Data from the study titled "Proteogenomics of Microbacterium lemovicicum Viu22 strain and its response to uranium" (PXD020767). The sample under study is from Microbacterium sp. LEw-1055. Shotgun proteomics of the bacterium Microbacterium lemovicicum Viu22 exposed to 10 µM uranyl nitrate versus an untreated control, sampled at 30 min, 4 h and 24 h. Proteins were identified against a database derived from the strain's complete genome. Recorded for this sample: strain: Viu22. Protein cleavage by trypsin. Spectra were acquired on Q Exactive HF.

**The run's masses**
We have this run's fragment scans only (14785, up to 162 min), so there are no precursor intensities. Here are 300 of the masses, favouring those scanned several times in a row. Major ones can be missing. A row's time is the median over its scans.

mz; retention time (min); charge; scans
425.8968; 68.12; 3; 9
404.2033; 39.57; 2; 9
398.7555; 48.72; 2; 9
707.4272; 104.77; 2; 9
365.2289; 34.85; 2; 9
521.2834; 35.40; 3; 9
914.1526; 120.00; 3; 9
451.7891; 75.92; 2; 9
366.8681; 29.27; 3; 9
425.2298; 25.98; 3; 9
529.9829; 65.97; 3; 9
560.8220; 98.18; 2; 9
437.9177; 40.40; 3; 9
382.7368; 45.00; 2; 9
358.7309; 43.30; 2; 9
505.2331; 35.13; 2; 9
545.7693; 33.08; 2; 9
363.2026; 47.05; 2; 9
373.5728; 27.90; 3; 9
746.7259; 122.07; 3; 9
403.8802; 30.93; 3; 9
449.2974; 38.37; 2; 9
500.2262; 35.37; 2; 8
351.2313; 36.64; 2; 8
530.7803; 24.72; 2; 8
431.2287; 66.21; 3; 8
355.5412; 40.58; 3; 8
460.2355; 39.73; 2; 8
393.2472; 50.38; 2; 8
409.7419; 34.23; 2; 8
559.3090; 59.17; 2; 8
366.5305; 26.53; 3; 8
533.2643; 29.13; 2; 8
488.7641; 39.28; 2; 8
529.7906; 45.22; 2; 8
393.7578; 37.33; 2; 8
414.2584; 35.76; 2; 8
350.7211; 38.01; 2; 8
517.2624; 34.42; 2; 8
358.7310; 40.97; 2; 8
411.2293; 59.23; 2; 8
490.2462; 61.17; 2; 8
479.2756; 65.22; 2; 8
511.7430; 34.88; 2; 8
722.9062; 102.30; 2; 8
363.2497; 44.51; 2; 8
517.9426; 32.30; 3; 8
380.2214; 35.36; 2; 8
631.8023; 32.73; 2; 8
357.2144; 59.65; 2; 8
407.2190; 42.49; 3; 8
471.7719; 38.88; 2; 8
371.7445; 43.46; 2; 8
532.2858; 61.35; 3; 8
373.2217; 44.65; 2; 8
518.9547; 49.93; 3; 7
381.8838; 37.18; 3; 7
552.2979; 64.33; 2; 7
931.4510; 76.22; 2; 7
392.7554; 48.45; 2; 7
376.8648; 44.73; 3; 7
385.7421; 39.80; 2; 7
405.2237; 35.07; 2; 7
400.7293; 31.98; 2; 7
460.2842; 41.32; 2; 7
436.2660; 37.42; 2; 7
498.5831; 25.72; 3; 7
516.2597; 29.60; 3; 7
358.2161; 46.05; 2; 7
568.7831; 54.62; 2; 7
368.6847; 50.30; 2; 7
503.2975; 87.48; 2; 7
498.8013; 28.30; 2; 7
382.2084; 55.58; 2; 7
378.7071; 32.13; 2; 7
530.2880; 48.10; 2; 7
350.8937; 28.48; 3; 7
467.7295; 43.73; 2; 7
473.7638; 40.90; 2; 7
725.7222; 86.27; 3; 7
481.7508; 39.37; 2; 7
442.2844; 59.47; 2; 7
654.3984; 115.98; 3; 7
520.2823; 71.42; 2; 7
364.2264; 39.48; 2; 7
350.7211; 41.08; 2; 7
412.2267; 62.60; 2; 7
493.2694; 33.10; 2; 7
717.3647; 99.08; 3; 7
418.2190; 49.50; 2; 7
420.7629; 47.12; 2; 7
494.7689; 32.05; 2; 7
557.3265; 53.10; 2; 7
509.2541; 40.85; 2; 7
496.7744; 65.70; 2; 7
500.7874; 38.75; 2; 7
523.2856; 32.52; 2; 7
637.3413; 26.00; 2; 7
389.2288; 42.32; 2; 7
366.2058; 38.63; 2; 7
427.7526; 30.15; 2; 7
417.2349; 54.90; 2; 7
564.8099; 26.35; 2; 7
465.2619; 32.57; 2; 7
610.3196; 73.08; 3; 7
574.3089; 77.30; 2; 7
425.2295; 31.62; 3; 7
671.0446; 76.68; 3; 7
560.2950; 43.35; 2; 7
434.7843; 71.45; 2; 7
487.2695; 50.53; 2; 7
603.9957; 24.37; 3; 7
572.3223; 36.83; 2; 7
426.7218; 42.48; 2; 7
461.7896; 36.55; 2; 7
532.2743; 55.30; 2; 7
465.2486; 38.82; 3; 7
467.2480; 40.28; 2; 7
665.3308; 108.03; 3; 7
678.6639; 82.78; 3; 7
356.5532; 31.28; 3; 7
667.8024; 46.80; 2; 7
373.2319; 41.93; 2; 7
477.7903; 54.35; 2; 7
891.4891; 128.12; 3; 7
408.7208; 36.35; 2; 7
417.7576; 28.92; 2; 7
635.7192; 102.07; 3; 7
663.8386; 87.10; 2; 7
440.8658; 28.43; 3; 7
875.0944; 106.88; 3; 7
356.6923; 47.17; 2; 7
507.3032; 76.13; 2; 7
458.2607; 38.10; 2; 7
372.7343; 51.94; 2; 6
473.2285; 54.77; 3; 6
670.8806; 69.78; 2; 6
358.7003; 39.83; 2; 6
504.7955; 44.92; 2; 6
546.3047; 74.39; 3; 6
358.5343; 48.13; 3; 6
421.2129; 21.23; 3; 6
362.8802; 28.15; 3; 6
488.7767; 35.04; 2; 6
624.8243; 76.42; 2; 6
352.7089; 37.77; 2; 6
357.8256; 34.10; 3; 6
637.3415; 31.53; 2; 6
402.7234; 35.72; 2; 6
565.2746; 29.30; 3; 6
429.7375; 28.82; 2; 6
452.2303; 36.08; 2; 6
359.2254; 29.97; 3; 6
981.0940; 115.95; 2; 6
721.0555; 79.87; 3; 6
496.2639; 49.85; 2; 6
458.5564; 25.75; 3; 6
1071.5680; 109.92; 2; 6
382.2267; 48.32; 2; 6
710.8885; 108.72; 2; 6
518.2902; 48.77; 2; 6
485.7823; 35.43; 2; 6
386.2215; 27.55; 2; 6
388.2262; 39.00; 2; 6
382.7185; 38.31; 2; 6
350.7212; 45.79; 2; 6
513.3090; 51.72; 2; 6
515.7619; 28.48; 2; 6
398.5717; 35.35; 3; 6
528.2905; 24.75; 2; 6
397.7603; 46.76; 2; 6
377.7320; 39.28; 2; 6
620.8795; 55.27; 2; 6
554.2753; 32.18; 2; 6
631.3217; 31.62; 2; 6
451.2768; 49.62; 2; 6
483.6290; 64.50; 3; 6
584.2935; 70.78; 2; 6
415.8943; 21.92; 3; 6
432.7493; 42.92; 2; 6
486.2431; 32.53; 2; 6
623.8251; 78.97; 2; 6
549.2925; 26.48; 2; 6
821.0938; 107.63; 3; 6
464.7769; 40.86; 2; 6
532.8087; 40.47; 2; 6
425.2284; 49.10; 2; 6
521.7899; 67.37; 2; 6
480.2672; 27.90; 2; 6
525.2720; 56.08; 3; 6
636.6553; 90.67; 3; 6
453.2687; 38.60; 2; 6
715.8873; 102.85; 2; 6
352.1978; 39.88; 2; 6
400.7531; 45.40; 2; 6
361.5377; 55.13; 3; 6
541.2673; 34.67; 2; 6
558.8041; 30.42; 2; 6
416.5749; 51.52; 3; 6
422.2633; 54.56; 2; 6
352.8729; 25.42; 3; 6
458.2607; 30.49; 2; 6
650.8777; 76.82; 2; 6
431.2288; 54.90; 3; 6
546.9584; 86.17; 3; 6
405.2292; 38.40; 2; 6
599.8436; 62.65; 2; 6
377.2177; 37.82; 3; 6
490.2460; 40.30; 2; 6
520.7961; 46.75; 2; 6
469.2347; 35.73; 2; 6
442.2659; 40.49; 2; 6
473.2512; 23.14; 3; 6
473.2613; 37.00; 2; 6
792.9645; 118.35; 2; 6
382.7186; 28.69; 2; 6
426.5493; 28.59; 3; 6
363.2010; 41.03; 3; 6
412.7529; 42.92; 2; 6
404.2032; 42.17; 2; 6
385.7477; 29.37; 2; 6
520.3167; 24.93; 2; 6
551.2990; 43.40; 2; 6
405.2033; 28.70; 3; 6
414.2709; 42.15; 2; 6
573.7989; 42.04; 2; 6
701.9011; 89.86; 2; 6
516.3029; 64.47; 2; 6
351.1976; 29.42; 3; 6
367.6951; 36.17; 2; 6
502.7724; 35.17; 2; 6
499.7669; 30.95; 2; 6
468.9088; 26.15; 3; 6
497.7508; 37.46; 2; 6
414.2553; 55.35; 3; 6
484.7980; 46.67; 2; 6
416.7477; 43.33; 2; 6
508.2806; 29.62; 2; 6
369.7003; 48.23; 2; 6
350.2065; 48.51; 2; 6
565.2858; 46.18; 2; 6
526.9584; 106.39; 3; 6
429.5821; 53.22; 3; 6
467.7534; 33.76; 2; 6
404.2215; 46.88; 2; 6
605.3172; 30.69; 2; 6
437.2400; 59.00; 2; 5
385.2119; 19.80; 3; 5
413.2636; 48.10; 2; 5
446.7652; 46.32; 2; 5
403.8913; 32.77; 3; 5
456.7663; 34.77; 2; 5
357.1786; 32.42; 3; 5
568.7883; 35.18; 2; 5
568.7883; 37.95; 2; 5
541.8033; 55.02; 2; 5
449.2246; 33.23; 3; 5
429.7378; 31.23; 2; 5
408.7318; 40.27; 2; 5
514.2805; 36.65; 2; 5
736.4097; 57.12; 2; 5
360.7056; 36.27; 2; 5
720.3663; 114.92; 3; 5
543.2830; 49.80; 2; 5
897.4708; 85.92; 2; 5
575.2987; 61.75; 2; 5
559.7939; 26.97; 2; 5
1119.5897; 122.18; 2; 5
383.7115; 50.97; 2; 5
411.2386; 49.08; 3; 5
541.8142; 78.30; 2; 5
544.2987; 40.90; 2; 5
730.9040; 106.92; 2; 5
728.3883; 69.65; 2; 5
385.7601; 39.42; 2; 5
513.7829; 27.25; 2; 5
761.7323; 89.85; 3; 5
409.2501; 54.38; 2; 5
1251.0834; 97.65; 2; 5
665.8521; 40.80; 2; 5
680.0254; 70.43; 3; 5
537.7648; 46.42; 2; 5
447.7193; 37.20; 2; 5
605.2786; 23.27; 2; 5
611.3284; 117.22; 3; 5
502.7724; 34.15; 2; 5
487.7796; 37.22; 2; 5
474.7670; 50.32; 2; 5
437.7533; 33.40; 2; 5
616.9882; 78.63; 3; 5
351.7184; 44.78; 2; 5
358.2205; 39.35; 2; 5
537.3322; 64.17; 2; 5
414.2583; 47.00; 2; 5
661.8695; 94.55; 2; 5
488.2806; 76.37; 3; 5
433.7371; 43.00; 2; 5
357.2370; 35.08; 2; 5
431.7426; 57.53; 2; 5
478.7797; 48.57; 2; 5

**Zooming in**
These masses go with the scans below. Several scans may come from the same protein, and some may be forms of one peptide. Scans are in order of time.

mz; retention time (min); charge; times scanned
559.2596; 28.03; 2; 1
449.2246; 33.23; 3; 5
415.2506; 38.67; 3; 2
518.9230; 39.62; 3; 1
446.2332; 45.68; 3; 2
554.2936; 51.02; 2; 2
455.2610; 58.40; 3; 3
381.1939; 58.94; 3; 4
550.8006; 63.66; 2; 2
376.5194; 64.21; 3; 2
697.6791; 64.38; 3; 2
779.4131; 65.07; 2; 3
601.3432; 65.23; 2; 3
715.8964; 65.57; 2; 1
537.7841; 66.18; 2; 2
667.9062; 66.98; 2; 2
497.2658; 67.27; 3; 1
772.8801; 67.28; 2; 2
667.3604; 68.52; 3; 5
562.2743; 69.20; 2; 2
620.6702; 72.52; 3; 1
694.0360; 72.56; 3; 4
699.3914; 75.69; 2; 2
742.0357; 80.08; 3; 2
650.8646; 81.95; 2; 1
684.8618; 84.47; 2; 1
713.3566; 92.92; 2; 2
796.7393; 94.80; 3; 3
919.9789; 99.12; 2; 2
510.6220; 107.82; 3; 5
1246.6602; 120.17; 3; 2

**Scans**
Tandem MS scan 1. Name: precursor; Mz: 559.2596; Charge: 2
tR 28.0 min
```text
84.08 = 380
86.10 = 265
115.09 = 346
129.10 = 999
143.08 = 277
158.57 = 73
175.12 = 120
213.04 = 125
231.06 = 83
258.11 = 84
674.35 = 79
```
Peak labels:
ion	m/z
Imm-L/I	86.10
a2	115.09
b2	143.08
y1	175.12
internal DD	231.06
b3	258.11
y6	674.35
Call: AADDADAAIER
Match confidence: strong

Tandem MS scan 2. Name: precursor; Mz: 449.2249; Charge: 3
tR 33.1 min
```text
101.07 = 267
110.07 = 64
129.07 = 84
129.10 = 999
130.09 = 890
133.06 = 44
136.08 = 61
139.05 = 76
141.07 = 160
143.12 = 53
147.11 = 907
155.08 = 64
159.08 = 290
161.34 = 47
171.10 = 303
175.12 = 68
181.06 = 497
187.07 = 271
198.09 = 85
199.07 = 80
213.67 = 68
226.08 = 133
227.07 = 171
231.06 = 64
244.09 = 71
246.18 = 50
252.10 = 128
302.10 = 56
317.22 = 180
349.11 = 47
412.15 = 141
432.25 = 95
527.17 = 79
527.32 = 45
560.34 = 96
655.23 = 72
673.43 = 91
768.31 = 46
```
Peak labels:
ion	m/z
a1	101.07
y1-H2O	129.10
y1-NH3	130.09
y1	147.11
internal DA-CO	159.08
internal DA	187.07
b2-H2O	226.08
b2-NH3	227.07
internal DD	231.06
b2	244.09
y2	246.18
internal DAD	302.10
y3	317.22
b4-H2O	412.15
y4	432.25
b5-H2O	527.17
y5	560.34
b6-H2O	655.23
y6	673.43
b7-H2O	768.31
Call: QDADDQLKDAVK
Match confidence: very strong

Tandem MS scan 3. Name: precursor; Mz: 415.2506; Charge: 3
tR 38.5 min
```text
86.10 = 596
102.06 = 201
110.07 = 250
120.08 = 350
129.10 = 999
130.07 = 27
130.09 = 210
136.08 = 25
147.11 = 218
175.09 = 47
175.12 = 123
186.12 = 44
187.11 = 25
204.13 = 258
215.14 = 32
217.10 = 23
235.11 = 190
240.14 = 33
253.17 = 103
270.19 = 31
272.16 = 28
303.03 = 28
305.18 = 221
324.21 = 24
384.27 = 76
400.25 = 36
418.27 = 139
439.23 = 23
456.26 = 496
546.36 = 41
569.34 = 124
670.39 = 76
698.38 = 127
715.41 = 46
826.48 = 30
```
Peak labels:
ion	m/z
Imm-L/I	86.10
Imm-E	102.06
y1-H2O	129.10
y1-NH3	130.09
y1	147.11
y2-H2O	186.12
y2-NH3	187.11
y2	204.13
internal LT	215.14
b2-NH3	253.17
b2	270.19
y3	305.18
b3-NH3	324.21
y4-H2O	400.25
y4	418.27
b4-NH3	439.23
b4	456.26
y5	546.36
b5	569.34
a6	670.39
b6	698.38
b7	826.48
Call: IRADLEKLTGK
Match confidence: very strong

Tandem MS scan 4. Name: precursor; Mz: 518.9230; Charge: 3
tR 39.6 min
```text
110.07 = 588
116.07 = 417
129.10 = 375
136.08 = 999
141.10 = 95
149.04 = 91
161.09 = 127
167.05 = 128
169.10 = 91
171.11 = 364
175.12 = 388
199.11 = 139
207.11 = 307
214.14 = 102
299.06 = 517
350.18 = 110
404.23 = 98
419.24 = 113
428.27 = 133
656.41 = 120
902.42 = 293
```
Peak labels: -
Call: none found

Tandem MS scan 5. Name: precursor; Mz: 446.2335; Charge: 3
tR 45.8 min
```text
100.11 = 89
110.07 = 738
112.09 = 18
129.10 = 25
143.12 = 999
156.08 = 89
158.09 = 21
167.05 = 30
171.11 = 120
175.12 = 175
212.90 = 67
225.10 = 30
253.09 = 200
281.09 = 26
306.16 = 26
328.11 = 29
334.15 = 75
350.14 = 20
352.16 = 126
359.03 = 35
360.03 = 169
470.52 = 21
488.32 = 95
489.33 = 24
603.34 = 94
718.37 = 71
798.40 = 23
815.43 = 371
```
Peak labels:
ion	m/z
Imm-H	110.07
Imm-R-NH3	112.09
a2	143.12
y1-NH3	158.09
b2	171.11
y1	175.12
internal DH-CO	225.10
internal DH	253.09
internal PDD	328.11
internal VDH	352.16
y4	488.32
y5	603.34
y6	718.37
y7-NH3	798.40
y7	815.43
Call: GIVDHPDDVTIR
Match confidence: very strong

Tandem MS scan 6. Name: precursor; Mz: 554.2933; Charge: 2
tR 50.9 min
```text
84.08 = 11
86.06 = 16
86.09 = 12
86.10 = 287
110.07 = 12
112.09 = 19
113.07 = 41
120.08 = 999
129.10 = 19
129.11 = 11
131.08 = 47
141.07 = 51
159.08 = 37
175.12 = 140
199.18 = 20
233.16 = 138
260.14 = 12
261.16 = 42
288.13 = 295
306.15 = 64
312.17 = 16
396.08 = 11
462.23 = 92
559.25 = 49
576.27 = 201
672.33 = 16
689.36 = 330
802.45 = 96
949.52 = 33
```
Peak labels:
ion	m/z
Imm-L/I	86.10
Imm-R-NH3	112.09
Imm-F	120.08
Imm-R	129.11
a2	131.08
b2-H2O	141.07
b2	159.08
y1	175.12
internal FI-CO	233.16
internal FI	261.16
b3-H2O	288.13
b3	306.15
y4	462.23
y5-NH3	559.25
y5	576.27
y6-NH3	672.33
y6	689.36
y7	802.45
y8	949.52
Call: GTFIINGTER
Match confidence: very strong

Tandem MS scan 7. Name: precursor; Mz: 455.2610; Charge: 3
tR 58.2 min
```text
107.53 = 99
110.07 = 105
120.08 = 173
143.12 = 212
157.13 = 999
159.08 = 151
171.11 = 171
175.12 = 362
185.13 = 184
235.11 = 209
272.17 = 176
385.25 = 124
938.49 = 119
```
Peak labels:
ion	m/z
Imm-H	110.07
internal VA-CO	143.12
a2	157.13
internal AS	159.08
internal VA	171.11
y1	175.12
b2	185.13
y2	272.17
y3	385.25
y8	938.49
Call: AIVAASDTLHIPR
Match confidence: strong

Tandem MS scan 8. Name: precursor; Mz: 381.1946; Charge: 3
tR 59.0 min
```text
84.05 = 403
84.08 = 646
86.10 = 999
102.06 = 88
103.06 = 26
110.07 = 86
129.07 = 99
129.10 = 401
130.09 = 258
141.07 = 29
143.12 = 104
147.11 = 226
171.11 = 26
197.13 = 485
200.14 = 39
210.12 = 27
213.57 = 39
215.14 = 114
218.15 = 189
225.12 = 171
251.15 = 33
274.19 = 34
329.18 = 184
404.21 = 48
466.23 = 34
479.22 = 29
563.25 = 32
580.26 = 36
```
Peak labels: -
Call: unidentified

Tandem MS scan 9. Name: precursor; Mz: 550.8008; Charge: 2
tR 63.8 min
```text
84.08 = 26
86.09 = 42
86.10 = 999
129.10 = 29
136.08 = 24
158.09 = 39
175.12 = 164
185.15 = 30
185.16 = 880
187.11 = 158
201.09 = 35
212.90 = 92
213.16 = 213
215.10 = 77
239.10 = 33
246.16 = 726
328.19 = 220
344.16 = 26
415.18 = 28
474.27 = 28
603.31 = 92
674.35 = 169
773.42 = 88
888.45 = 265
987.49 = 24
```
Peak labels:
ion	m/z
Imm-L/I	86.10
y1-NH3	158.09
y1	175.12
a2	185.16
internal VD-CO	187.11
internal AE	201.09
b2	213.16
internal VD	215.10
y2	246.16
b3	328.19
y3-NH3	344.16
internal DVAE	415.18
y4	474.27
y5	603.31
y6	674.35
y7	773.42
y8	888.45
Call: LVDVAELDAR
Match confidence: very strong

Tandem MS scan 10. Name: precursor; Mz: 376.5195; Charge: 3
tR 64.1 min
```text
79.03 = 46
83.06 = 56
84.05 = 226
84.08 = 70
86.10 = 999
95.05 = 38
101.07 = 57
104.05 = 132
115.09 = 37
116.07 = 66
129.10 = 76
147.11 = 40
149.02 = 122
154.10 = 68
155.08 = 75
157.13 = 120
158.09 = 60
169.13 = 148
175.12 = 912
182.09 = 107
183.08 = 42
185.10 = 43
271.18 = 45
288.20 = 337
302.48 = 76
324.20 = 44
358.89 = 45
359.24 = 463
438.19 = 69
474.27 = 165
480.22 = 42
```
Peak labels: -
Call: unknown

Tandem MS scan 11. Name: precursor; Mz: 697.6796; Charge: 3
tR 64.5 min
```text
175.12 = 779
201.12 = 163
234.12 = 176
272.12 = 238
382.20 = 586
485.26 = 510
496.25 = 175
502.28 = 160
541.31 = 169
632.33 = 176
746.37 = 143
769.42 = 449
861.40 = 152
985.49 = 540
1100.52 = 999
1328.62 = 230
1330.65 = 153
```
Peak labels:
ion	m/z
y1	175.12
b3	272.12
y6²⁺	382.20
y4-NH3	485.26
y8²⁺	496.25
y4	502.28
b5	541.31
y5-NH3	632.33
y6-NH3	746.37
b7	769.42
y7-NH3	861.40
b9	985.49
b10	1100.52
b12	1328.62
Call: AAEIRLDTDDIDNFGNRR
Match confidence: strong

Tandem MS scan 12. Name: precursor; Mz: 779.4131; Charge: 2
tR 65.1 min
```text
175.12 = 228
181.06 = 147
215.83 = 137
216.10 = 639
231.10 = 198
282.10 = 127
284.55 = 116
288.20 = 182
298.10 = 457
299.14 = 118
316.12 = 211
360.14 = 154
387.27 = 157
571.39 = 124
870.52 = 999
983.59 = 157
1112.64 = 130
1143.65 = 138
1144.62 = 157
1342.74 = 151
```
Peak labels:
ion	m/z
y1	175.12
b2	216.10
internal TE	231.10
y2	288.20
b3-H2O	299.14
internal TEE	360.14
y3	387.27
y5	571.39
y8	870.52
y9	983.59
y10	1112.64
y12	1342.74
Call: SQTEELGQNALVIR
Match confidence: very strong

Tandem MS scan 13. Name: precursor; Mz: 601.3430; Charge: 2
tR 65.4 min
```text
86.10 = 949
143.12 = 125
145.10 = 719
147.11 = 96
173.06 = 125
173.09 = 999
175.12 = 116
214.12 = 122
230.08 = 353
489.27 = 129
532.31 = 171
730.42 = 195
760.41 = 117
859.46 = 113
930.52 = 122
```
Peak labels:
ion	m/z
Imm-L/I	86.10
a2	145.10
y1	147.11
b2	173.09
y6	532.31
y8	760.41
y10	930.52
Call: TAVGIDIGGTGIK
Match confidence: strong

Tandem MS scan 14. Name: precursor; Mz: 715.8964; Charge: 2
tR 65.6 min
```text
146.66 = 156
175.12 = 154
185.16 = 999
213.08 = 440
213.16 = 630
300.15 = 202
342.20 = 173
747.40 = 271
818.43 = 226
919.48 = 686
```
Peak labels:
ion	m/z
y1	175.12
a2	185.16
b2	213.16
internal VEA	300.15
b3	342.20
y7	747.40
y8	818.43
y9	919.48
Call: LVEAVTAATGEITR
Match confidence: strong

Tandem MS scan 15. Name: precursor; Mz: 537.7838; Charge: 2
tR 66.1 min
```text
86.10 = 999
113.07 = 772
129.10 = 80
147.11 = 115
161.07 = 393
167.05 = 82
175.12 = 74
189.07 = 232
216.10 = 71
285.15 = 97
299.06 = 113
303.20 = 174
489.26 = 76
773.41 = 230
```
Peak labels:
ion	m/z
Imm-L/I	86.10
y1-H2O	129.10
y1	147.11
a2	161.07
b2	189.07
internal LGN	285.15
y3	303.20
y5	489.26
y8	773.41
Call: GMLGNLADGVK
Match confidence: very strong

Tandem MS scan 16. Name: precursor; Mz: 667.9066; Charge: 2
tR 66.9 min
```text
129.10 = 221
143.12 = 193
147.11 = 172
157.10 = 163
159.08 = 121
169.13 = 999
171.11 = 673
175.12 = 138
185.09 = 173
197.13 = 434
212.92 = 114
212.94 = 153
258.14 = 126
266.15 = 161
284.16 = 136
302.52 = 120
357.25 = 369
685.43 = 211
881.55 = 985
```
Peak labels:
ion	m/z
y1-H2O	129.10
a2	143.12
y1	147.11
internal VG	157.10
internal AS	159.08
internal PV-CO	169.13
b2	171.11
internal SP	185.09
internal PV	197.13
b3	258.14
internal SPV-H2O	266.15
internal SPV	284.16
y3	357.25
y7	685.43
y9	881.55
Call: VASPVPVTVGAPIK
Match confidence: strong

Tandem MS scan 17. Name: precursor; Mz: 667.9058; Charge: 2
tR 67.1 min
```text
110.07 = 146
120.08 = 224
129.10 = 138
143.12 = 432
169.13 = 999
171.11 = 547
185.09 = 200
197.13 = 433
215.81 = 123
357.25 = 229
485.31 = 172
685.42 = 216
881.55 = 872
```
Same precursor as scan 16 and at about the same time. The peaks in common include scan 16's b2, y3, y7 and y9.
Peak labels:
ion	m/z
y1-H2O	129.10
a2	143.12
internal PV-CO	169.13
b2	171.11
internal SP	185.09
internal PV	197.13
y3	357.25
y5	485.31
y7	685.42
y9	881.55
Call: VASPVPVTVGAPIK
Match confidence: strong

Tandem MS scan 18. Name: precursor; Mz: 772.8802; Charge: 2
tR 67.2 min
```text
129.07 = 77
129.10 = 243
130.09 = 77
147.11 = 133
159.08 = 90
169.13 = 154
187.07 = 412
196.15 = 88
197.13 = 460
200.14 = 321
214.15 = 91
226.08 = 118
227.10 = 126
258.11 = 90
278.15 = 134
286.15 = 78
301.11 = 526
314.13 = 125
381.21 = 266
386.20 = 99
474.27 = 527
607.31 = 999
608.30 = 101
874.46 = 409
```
Peak labels:
ion	m/z
y1-H2O	129.10
y1-NH3	130.09
y1	147.11
a2	159.08
b2	187.07
internal EP	227.10
internal QE	258.11
b3	301.11
internal PES	314.13
y3	381.21
y5	607.31
y8	874.46
Call: GENIQEPGIPESFK
Match confidence: strong

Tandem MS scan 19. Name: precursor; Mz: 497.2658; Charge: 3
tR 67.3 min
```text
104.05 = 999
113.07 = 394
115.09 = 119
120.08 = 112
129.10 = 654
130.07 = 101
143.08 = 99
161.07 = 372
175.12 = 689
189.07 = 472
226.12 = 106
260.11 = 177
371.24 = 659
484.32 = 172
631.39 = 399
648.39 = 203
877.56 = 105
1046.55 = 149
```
Peak labels:
ion	m/z
Imm-M	104.05
internal AA-CO	115.09
Imm-F	120.08
internal AA	143.08
internal GM-CO	161.07
y1	175.12
internal GM	189.07
internal GMA	260.11
y3	371.24
y4	484.32
y5	631.39
y9	1046.55
Call: LGMAAGDDKFLPVR
Match confidence: strong

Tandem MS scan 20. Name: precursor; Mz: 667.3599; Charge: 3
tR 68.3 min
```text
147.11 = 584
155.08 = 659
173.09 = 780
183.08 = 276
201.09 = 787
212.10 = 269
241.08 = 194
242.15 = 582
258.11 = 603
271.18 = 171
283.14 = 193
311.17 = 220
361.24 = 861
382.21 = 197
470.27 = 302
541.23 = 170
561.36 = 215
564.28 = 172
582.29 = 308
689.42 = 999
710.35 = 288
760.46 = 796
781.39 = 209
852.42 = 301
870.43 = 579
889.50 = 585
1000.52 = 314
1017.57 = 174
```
Peak labels:
ion	m/z
y1	147.11
a2	173.09
b2-H2O	183.08
b2	201.09
internal LQ	242.15
internal QE	258.11
y3	361.24
y5	561.36
b6-H2O	582.29
y7	689.42
b7-H2O	710.35
y8	760.46
b8-H2O	781.39
b9-H2O	852.42
b9	870.43
y9	889.50
y10-NH3	1000.52
Call: EAAEKAQAALQEAGATVTLK
Match confidence: strong

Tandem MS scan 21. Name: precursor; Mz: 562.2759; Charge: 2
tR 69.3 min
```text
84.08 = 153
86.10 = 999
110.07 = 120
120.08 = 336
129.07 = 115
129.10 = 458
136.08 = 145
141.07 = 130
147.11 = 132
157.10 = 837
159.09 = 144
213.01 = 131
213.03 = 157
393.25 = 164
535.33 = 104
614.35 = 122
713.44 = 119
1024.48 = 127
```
Peak labels:
ion	m/z
Imm-K-NH3	84.08
Imm-F	120.08
internal GA	129.07
a2	129.10
y1	147.11
b2	157.10
y3	393.25
y5	535.33
y10	1024.48
Call: VGADDMAAFVK
Match confidence: very strong

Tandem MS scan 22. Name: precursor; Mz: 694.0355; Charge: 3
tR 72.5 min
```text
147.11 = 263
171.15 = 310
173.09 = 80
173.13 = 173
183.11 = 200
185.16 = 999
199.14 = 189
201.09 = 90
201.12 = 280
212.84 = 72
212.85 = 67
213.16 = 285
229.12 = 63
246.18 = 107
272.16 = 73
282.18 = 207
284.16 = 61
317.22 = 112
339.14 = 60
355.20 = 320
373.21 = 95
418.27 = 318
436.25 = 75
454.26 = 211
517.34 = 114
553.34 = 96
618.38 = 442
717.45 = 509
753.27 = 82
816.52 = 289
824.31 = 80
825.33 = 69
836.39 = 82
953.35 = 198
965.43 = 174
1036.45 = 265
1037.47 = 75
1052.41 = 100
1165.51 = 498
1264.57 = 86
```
Peak labels:
ion	m/z
y1	147.11
internal VV-CO	171.15
internal TA	173.09
a2	185.16
internal VV	199.14
internal EA	201.09
y4-NH3²⁺	201.12
b2	213.16
internal EV	229.12
y2	246.18
internal VTA	272.16
y3	317.22
internal TVTA	373.21
y4	418.27
y5	517.34
y6	618.38
y7	717.45
y8	816.52
b9	836.39
b10	965.43
b11	1036.45
b12	1165.51
b13	1264.57
Call: LVGGDHAGEEAEVVVTVTAVK
Match confidence: very strong

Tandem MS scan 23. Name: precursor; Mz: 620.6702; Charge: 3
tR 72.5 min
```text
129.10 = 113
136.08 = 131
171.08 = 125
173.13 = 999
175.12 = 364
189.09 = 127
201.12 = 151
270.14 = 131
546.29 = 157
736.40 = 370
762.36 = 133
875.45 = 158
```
Peak labels:
ion	m/z
b2-H2O	171.08
y1	175.12
b2	189.09
b3-H2O	270.14
y4	546.29
y6	762.36
y7	875.45
Call: TSVLGSDILVITDHHPR
Match confidence: strong

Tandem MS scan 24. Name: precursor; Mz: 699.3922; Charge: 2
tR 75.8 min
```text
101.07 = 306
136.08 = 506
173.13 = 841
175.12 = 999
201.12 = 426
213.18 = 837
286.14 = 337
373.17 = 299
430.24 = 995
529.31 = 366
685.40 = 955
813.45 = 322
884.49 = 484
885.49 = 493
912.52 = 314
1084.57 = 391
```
Peak labels:
ion	m/z
Imm-Q	101.07
a2	173.13
y1	175.12
b2	201.12
internal IGD	286.14
internal SIGD	373.17
y4	430.24
y5	529.31
y7	685.40
y8	813.45
y9	912.52
y11	1084.57
Call: LSIGDVQGVVPASR
Match confidence: very strong

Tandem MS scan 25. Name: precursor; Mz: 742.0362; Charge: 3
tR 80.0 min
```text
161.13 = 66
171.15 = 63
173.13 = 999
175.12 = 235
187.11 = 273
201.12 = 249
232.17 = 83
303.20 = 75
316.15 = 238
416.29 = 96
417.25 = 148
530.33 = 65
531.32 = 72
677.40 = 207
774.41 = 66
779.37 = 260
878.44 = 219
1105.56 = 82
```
Peak labels:
ion	m/z
a2	173.13
y1	175.12
b2	201.12
b3	316.15
y3	416.29
y4	531.32
y13²⁺	774.41
Call: SIDVM(ox)DPTSELGRFEDKIR
Match confidence: strong

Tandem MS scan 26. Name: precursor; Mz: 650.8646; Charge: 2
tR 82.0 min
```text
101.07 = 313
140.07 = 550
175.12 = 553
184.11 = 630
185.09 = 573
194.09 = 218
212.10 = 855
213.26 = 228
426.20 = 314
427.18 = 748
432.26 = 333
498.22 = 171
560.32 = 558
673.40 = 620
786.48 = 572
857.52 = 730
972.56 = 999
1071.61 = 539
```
Peak labels:
ion	m/z
a1	101.07
y1	175.12
b2-H2O	212.10
b4-H2O	426.20
b4-NH3	427.18
y4	432.26
b5-NH3	498.22
y5	560.32
y6	673.40
y7	786.48
y8	857.52
y9	972.56
y10	1071.61
Call: QTVDALIQSVAR
Match confidence: very strong

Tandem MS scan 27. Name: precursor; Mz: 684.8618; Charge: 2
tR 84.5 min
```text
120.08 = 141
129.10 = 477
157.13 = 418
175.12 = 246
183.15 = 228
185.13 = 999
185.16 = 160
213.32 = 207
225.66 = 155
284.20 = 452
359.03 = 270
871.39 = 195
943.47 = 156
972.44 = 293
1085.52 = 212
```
Peak labels:
ion	m/z
Imm-F	120.08
a2	157.13
y1	175.12
b2	185.13
b3	284.20
y7	871.39
y8	972.44
y9	1085.52
Call: LAVLTEAEFYGR
Match confidence: strong

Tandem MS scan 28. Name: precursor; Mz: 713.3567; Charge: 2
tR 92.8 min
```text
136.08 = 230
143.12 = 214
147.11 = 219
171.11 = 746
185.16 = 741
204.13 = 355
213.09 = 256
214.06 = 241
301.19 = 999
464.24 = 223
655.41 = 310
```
Peak labels:
ion	m/z
Imm-Y	136.08
y1	147.11
a2	185.16
y2	204.13
internal PD	213.09
y3	301.19
y4	464.24
Call: VLPDFNEFYPGK
Match confidence: strong

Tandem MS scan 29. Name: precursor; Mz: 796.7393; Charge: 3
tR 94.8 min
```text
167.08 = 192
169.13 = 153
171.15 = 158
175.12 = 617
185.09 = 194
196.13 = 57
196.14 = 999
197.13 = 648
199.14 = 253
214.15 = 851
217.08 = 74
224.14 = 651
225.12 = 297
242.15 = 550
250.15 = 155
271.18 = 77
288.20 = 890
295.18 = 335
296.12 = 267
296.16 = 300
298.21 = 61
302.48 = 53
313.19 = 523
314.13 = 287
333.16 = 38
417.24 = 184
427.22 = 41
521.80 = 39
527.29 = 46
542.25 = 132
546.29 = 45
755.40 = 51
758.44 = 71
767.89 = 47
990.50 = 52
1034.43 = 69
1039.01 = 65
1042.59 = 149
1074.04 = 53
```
Peak labels:
ion	m/z
internal PS-H2O	167.08
y1	175.12
internal PS	185.09
a2	214.15
internal SE	217.08
b2-H2O	224.14
b2-NH3	225.12
b2	242.15
y2-NH3	271.18
y2	288.20
b3-H2O	295.18
internal PSE-H2O	296.12
b3-NH3	296.16
b3	313.19
internal PSE	314.13
y3	417.24
internal PSEL	427.22
y8²⁺	521.80
internal PSELD	542.25
y4	546.29
y6	758.44
y12²⁺	767.89
y8	1042.59
y18²⁺	1074.04
Call: QLAPSELDTFEDQRLVEELR
Match confidence: strong

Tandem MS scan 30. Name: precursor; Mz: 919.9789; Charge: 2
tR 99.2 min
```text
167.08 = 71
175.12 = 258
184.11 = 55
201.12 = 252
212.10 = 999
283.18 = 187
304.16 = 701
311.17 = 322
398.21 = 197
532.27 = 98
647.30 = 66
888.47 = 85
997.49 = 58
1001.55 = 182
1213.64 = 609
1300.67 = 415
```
Peak labels:
ion	m/z
y1	175.12
internal PN-CO	184.11
a2	201.12
internal PN	212.10
y2	304.16
internal PNV	311.17
internal PNVS	398.21
y4	532.27
y5	647.30
y7	888.47
y8	1001.55
y10	1213.64
y11	1300.67
Call: DLPNVSPDLLKDLDER
Match confidence: very strong

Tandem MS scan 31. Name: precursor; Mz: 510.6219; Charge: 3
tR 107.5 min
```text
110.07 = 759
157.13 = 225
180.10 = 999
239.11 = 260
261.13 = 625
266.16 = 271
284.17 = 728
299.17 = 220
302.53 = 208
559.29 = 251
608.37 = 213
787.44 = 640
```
Peak labels:
ion	m/z
Imm-H	110.07
internal TH	239.11
b2	261.13
y2-H2O	266.16
y2	284.17
internal LAN	299.17
b5	559.29
b6-CH4SO	608.37
y7	787.44
Call: LM(ox)LANLAAALFTHK
Match confidence: strong

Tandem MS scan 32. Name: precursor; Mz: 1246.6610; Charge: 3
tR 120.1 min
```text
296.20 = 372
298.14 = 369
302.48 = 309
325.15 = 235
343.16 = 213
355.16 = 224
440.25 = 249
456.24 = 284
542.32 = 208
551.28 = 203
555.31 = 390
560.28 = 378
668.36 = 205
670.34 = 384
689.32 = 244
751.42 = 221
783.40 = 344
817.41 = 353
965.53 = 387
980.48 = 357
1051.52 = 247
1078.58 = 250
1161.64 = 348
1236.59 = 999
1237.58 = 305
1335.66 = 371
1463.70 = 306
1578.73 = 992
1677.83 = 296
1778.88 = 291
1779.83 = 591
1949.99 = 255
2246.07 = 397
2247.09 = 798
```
Peak labels:
ion	m/z
b3	296.20
internal PAE	298.14
internal VDQ	343.16
internal PAEG	355.16
internal PTGSI	456.24
internal PTGSIV	555.31
y6	560.28
y7	689.32
b8	751.42
y8	817.41
b10	965.53
y9	980.48
y10	1051.52
b12-H2O	1161.64
y12	1236.59
y13	1335.66
y14	1463.70
y15	1578.73
y16	1677.83
y17	1778.88
y22	2246.07
Call: VPVPTGSIVDLTIVTPAEGLTVDQVNAAYKEAAADGR
Match confidence: strong

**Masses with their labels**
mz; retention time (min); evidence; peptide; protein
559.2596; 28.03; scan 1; AADDADAAIER; -
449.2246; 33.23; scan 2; QDADDQLKDAVK; -
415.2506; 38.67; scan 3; IRADLEKLTGK; rpsC
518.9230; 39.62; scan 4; no label; -
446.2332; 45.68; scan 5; GIVDHPDDVTIR; -
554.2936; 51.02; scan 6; GTFIINGTER; rpoB
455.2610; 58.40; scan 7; AIVAASDTLHIPR; -
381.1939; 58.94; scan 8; no label; -
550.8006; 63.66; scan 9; LVDVAELDAR; -
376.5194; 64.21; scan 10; no label; -
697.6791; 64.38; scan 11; AAEIRLDTDDIDNFGNRR; rpoB
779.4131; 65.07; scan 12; SQTEELGQNALVIR; -
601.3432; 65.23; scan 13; TAVGIDIGGTGIK; -
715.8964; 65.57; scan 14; LVEAVTAATGEITR; -
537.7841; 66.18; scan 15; GMLGNLADGVK; -
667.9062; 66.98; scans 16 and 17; VASPVPVTVGAPIK; -
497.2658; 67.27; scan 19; LGMAAGDDKFLPVR; -
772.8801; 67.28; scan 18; GENIQEPGIPESFK; rpoB
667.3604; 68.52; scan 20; EAAEKAQAALQEAGATVTLK; -
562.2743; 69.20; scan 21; VGADDMAAFVK; -
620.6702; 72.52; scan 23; TSVLGSDILVITDHHPR; -
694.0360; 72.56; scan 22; LVGGDHAGEEAEVVVTVTAVK; -
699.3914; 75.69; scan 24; LSIGDVQGVVPASR; -
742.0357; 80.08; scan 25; SIDVM(ox)DPTSELGRFEDKIR; -
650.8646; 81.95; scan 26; QTVDALIQSVAR; -
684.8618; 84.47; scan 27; LAVLTEAEFYGR; -
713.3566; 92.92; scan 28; VLPDFNEFYPGK; -
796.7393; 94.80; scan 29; QLAPSELDTFEDQRLVEELR; rpmC
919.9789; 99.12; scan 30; DLPNVSPDLLKDLDER; a variant or close relative of rpoB
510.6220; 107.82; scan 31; LM(ox)LANLAAALFTHK; -
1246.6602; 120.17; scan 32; VPVPTGSIVDLTIVTPAEGLTVDQVNAAYKEAAADGR; -

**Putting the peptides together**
- Scans 6, 11, 18 and 30: 4 peptides of DNA-directed RNA polymerase subunit beta (rpoB, A0A4Y3QKB9, Microbacterium testaceum) or of its close relatives.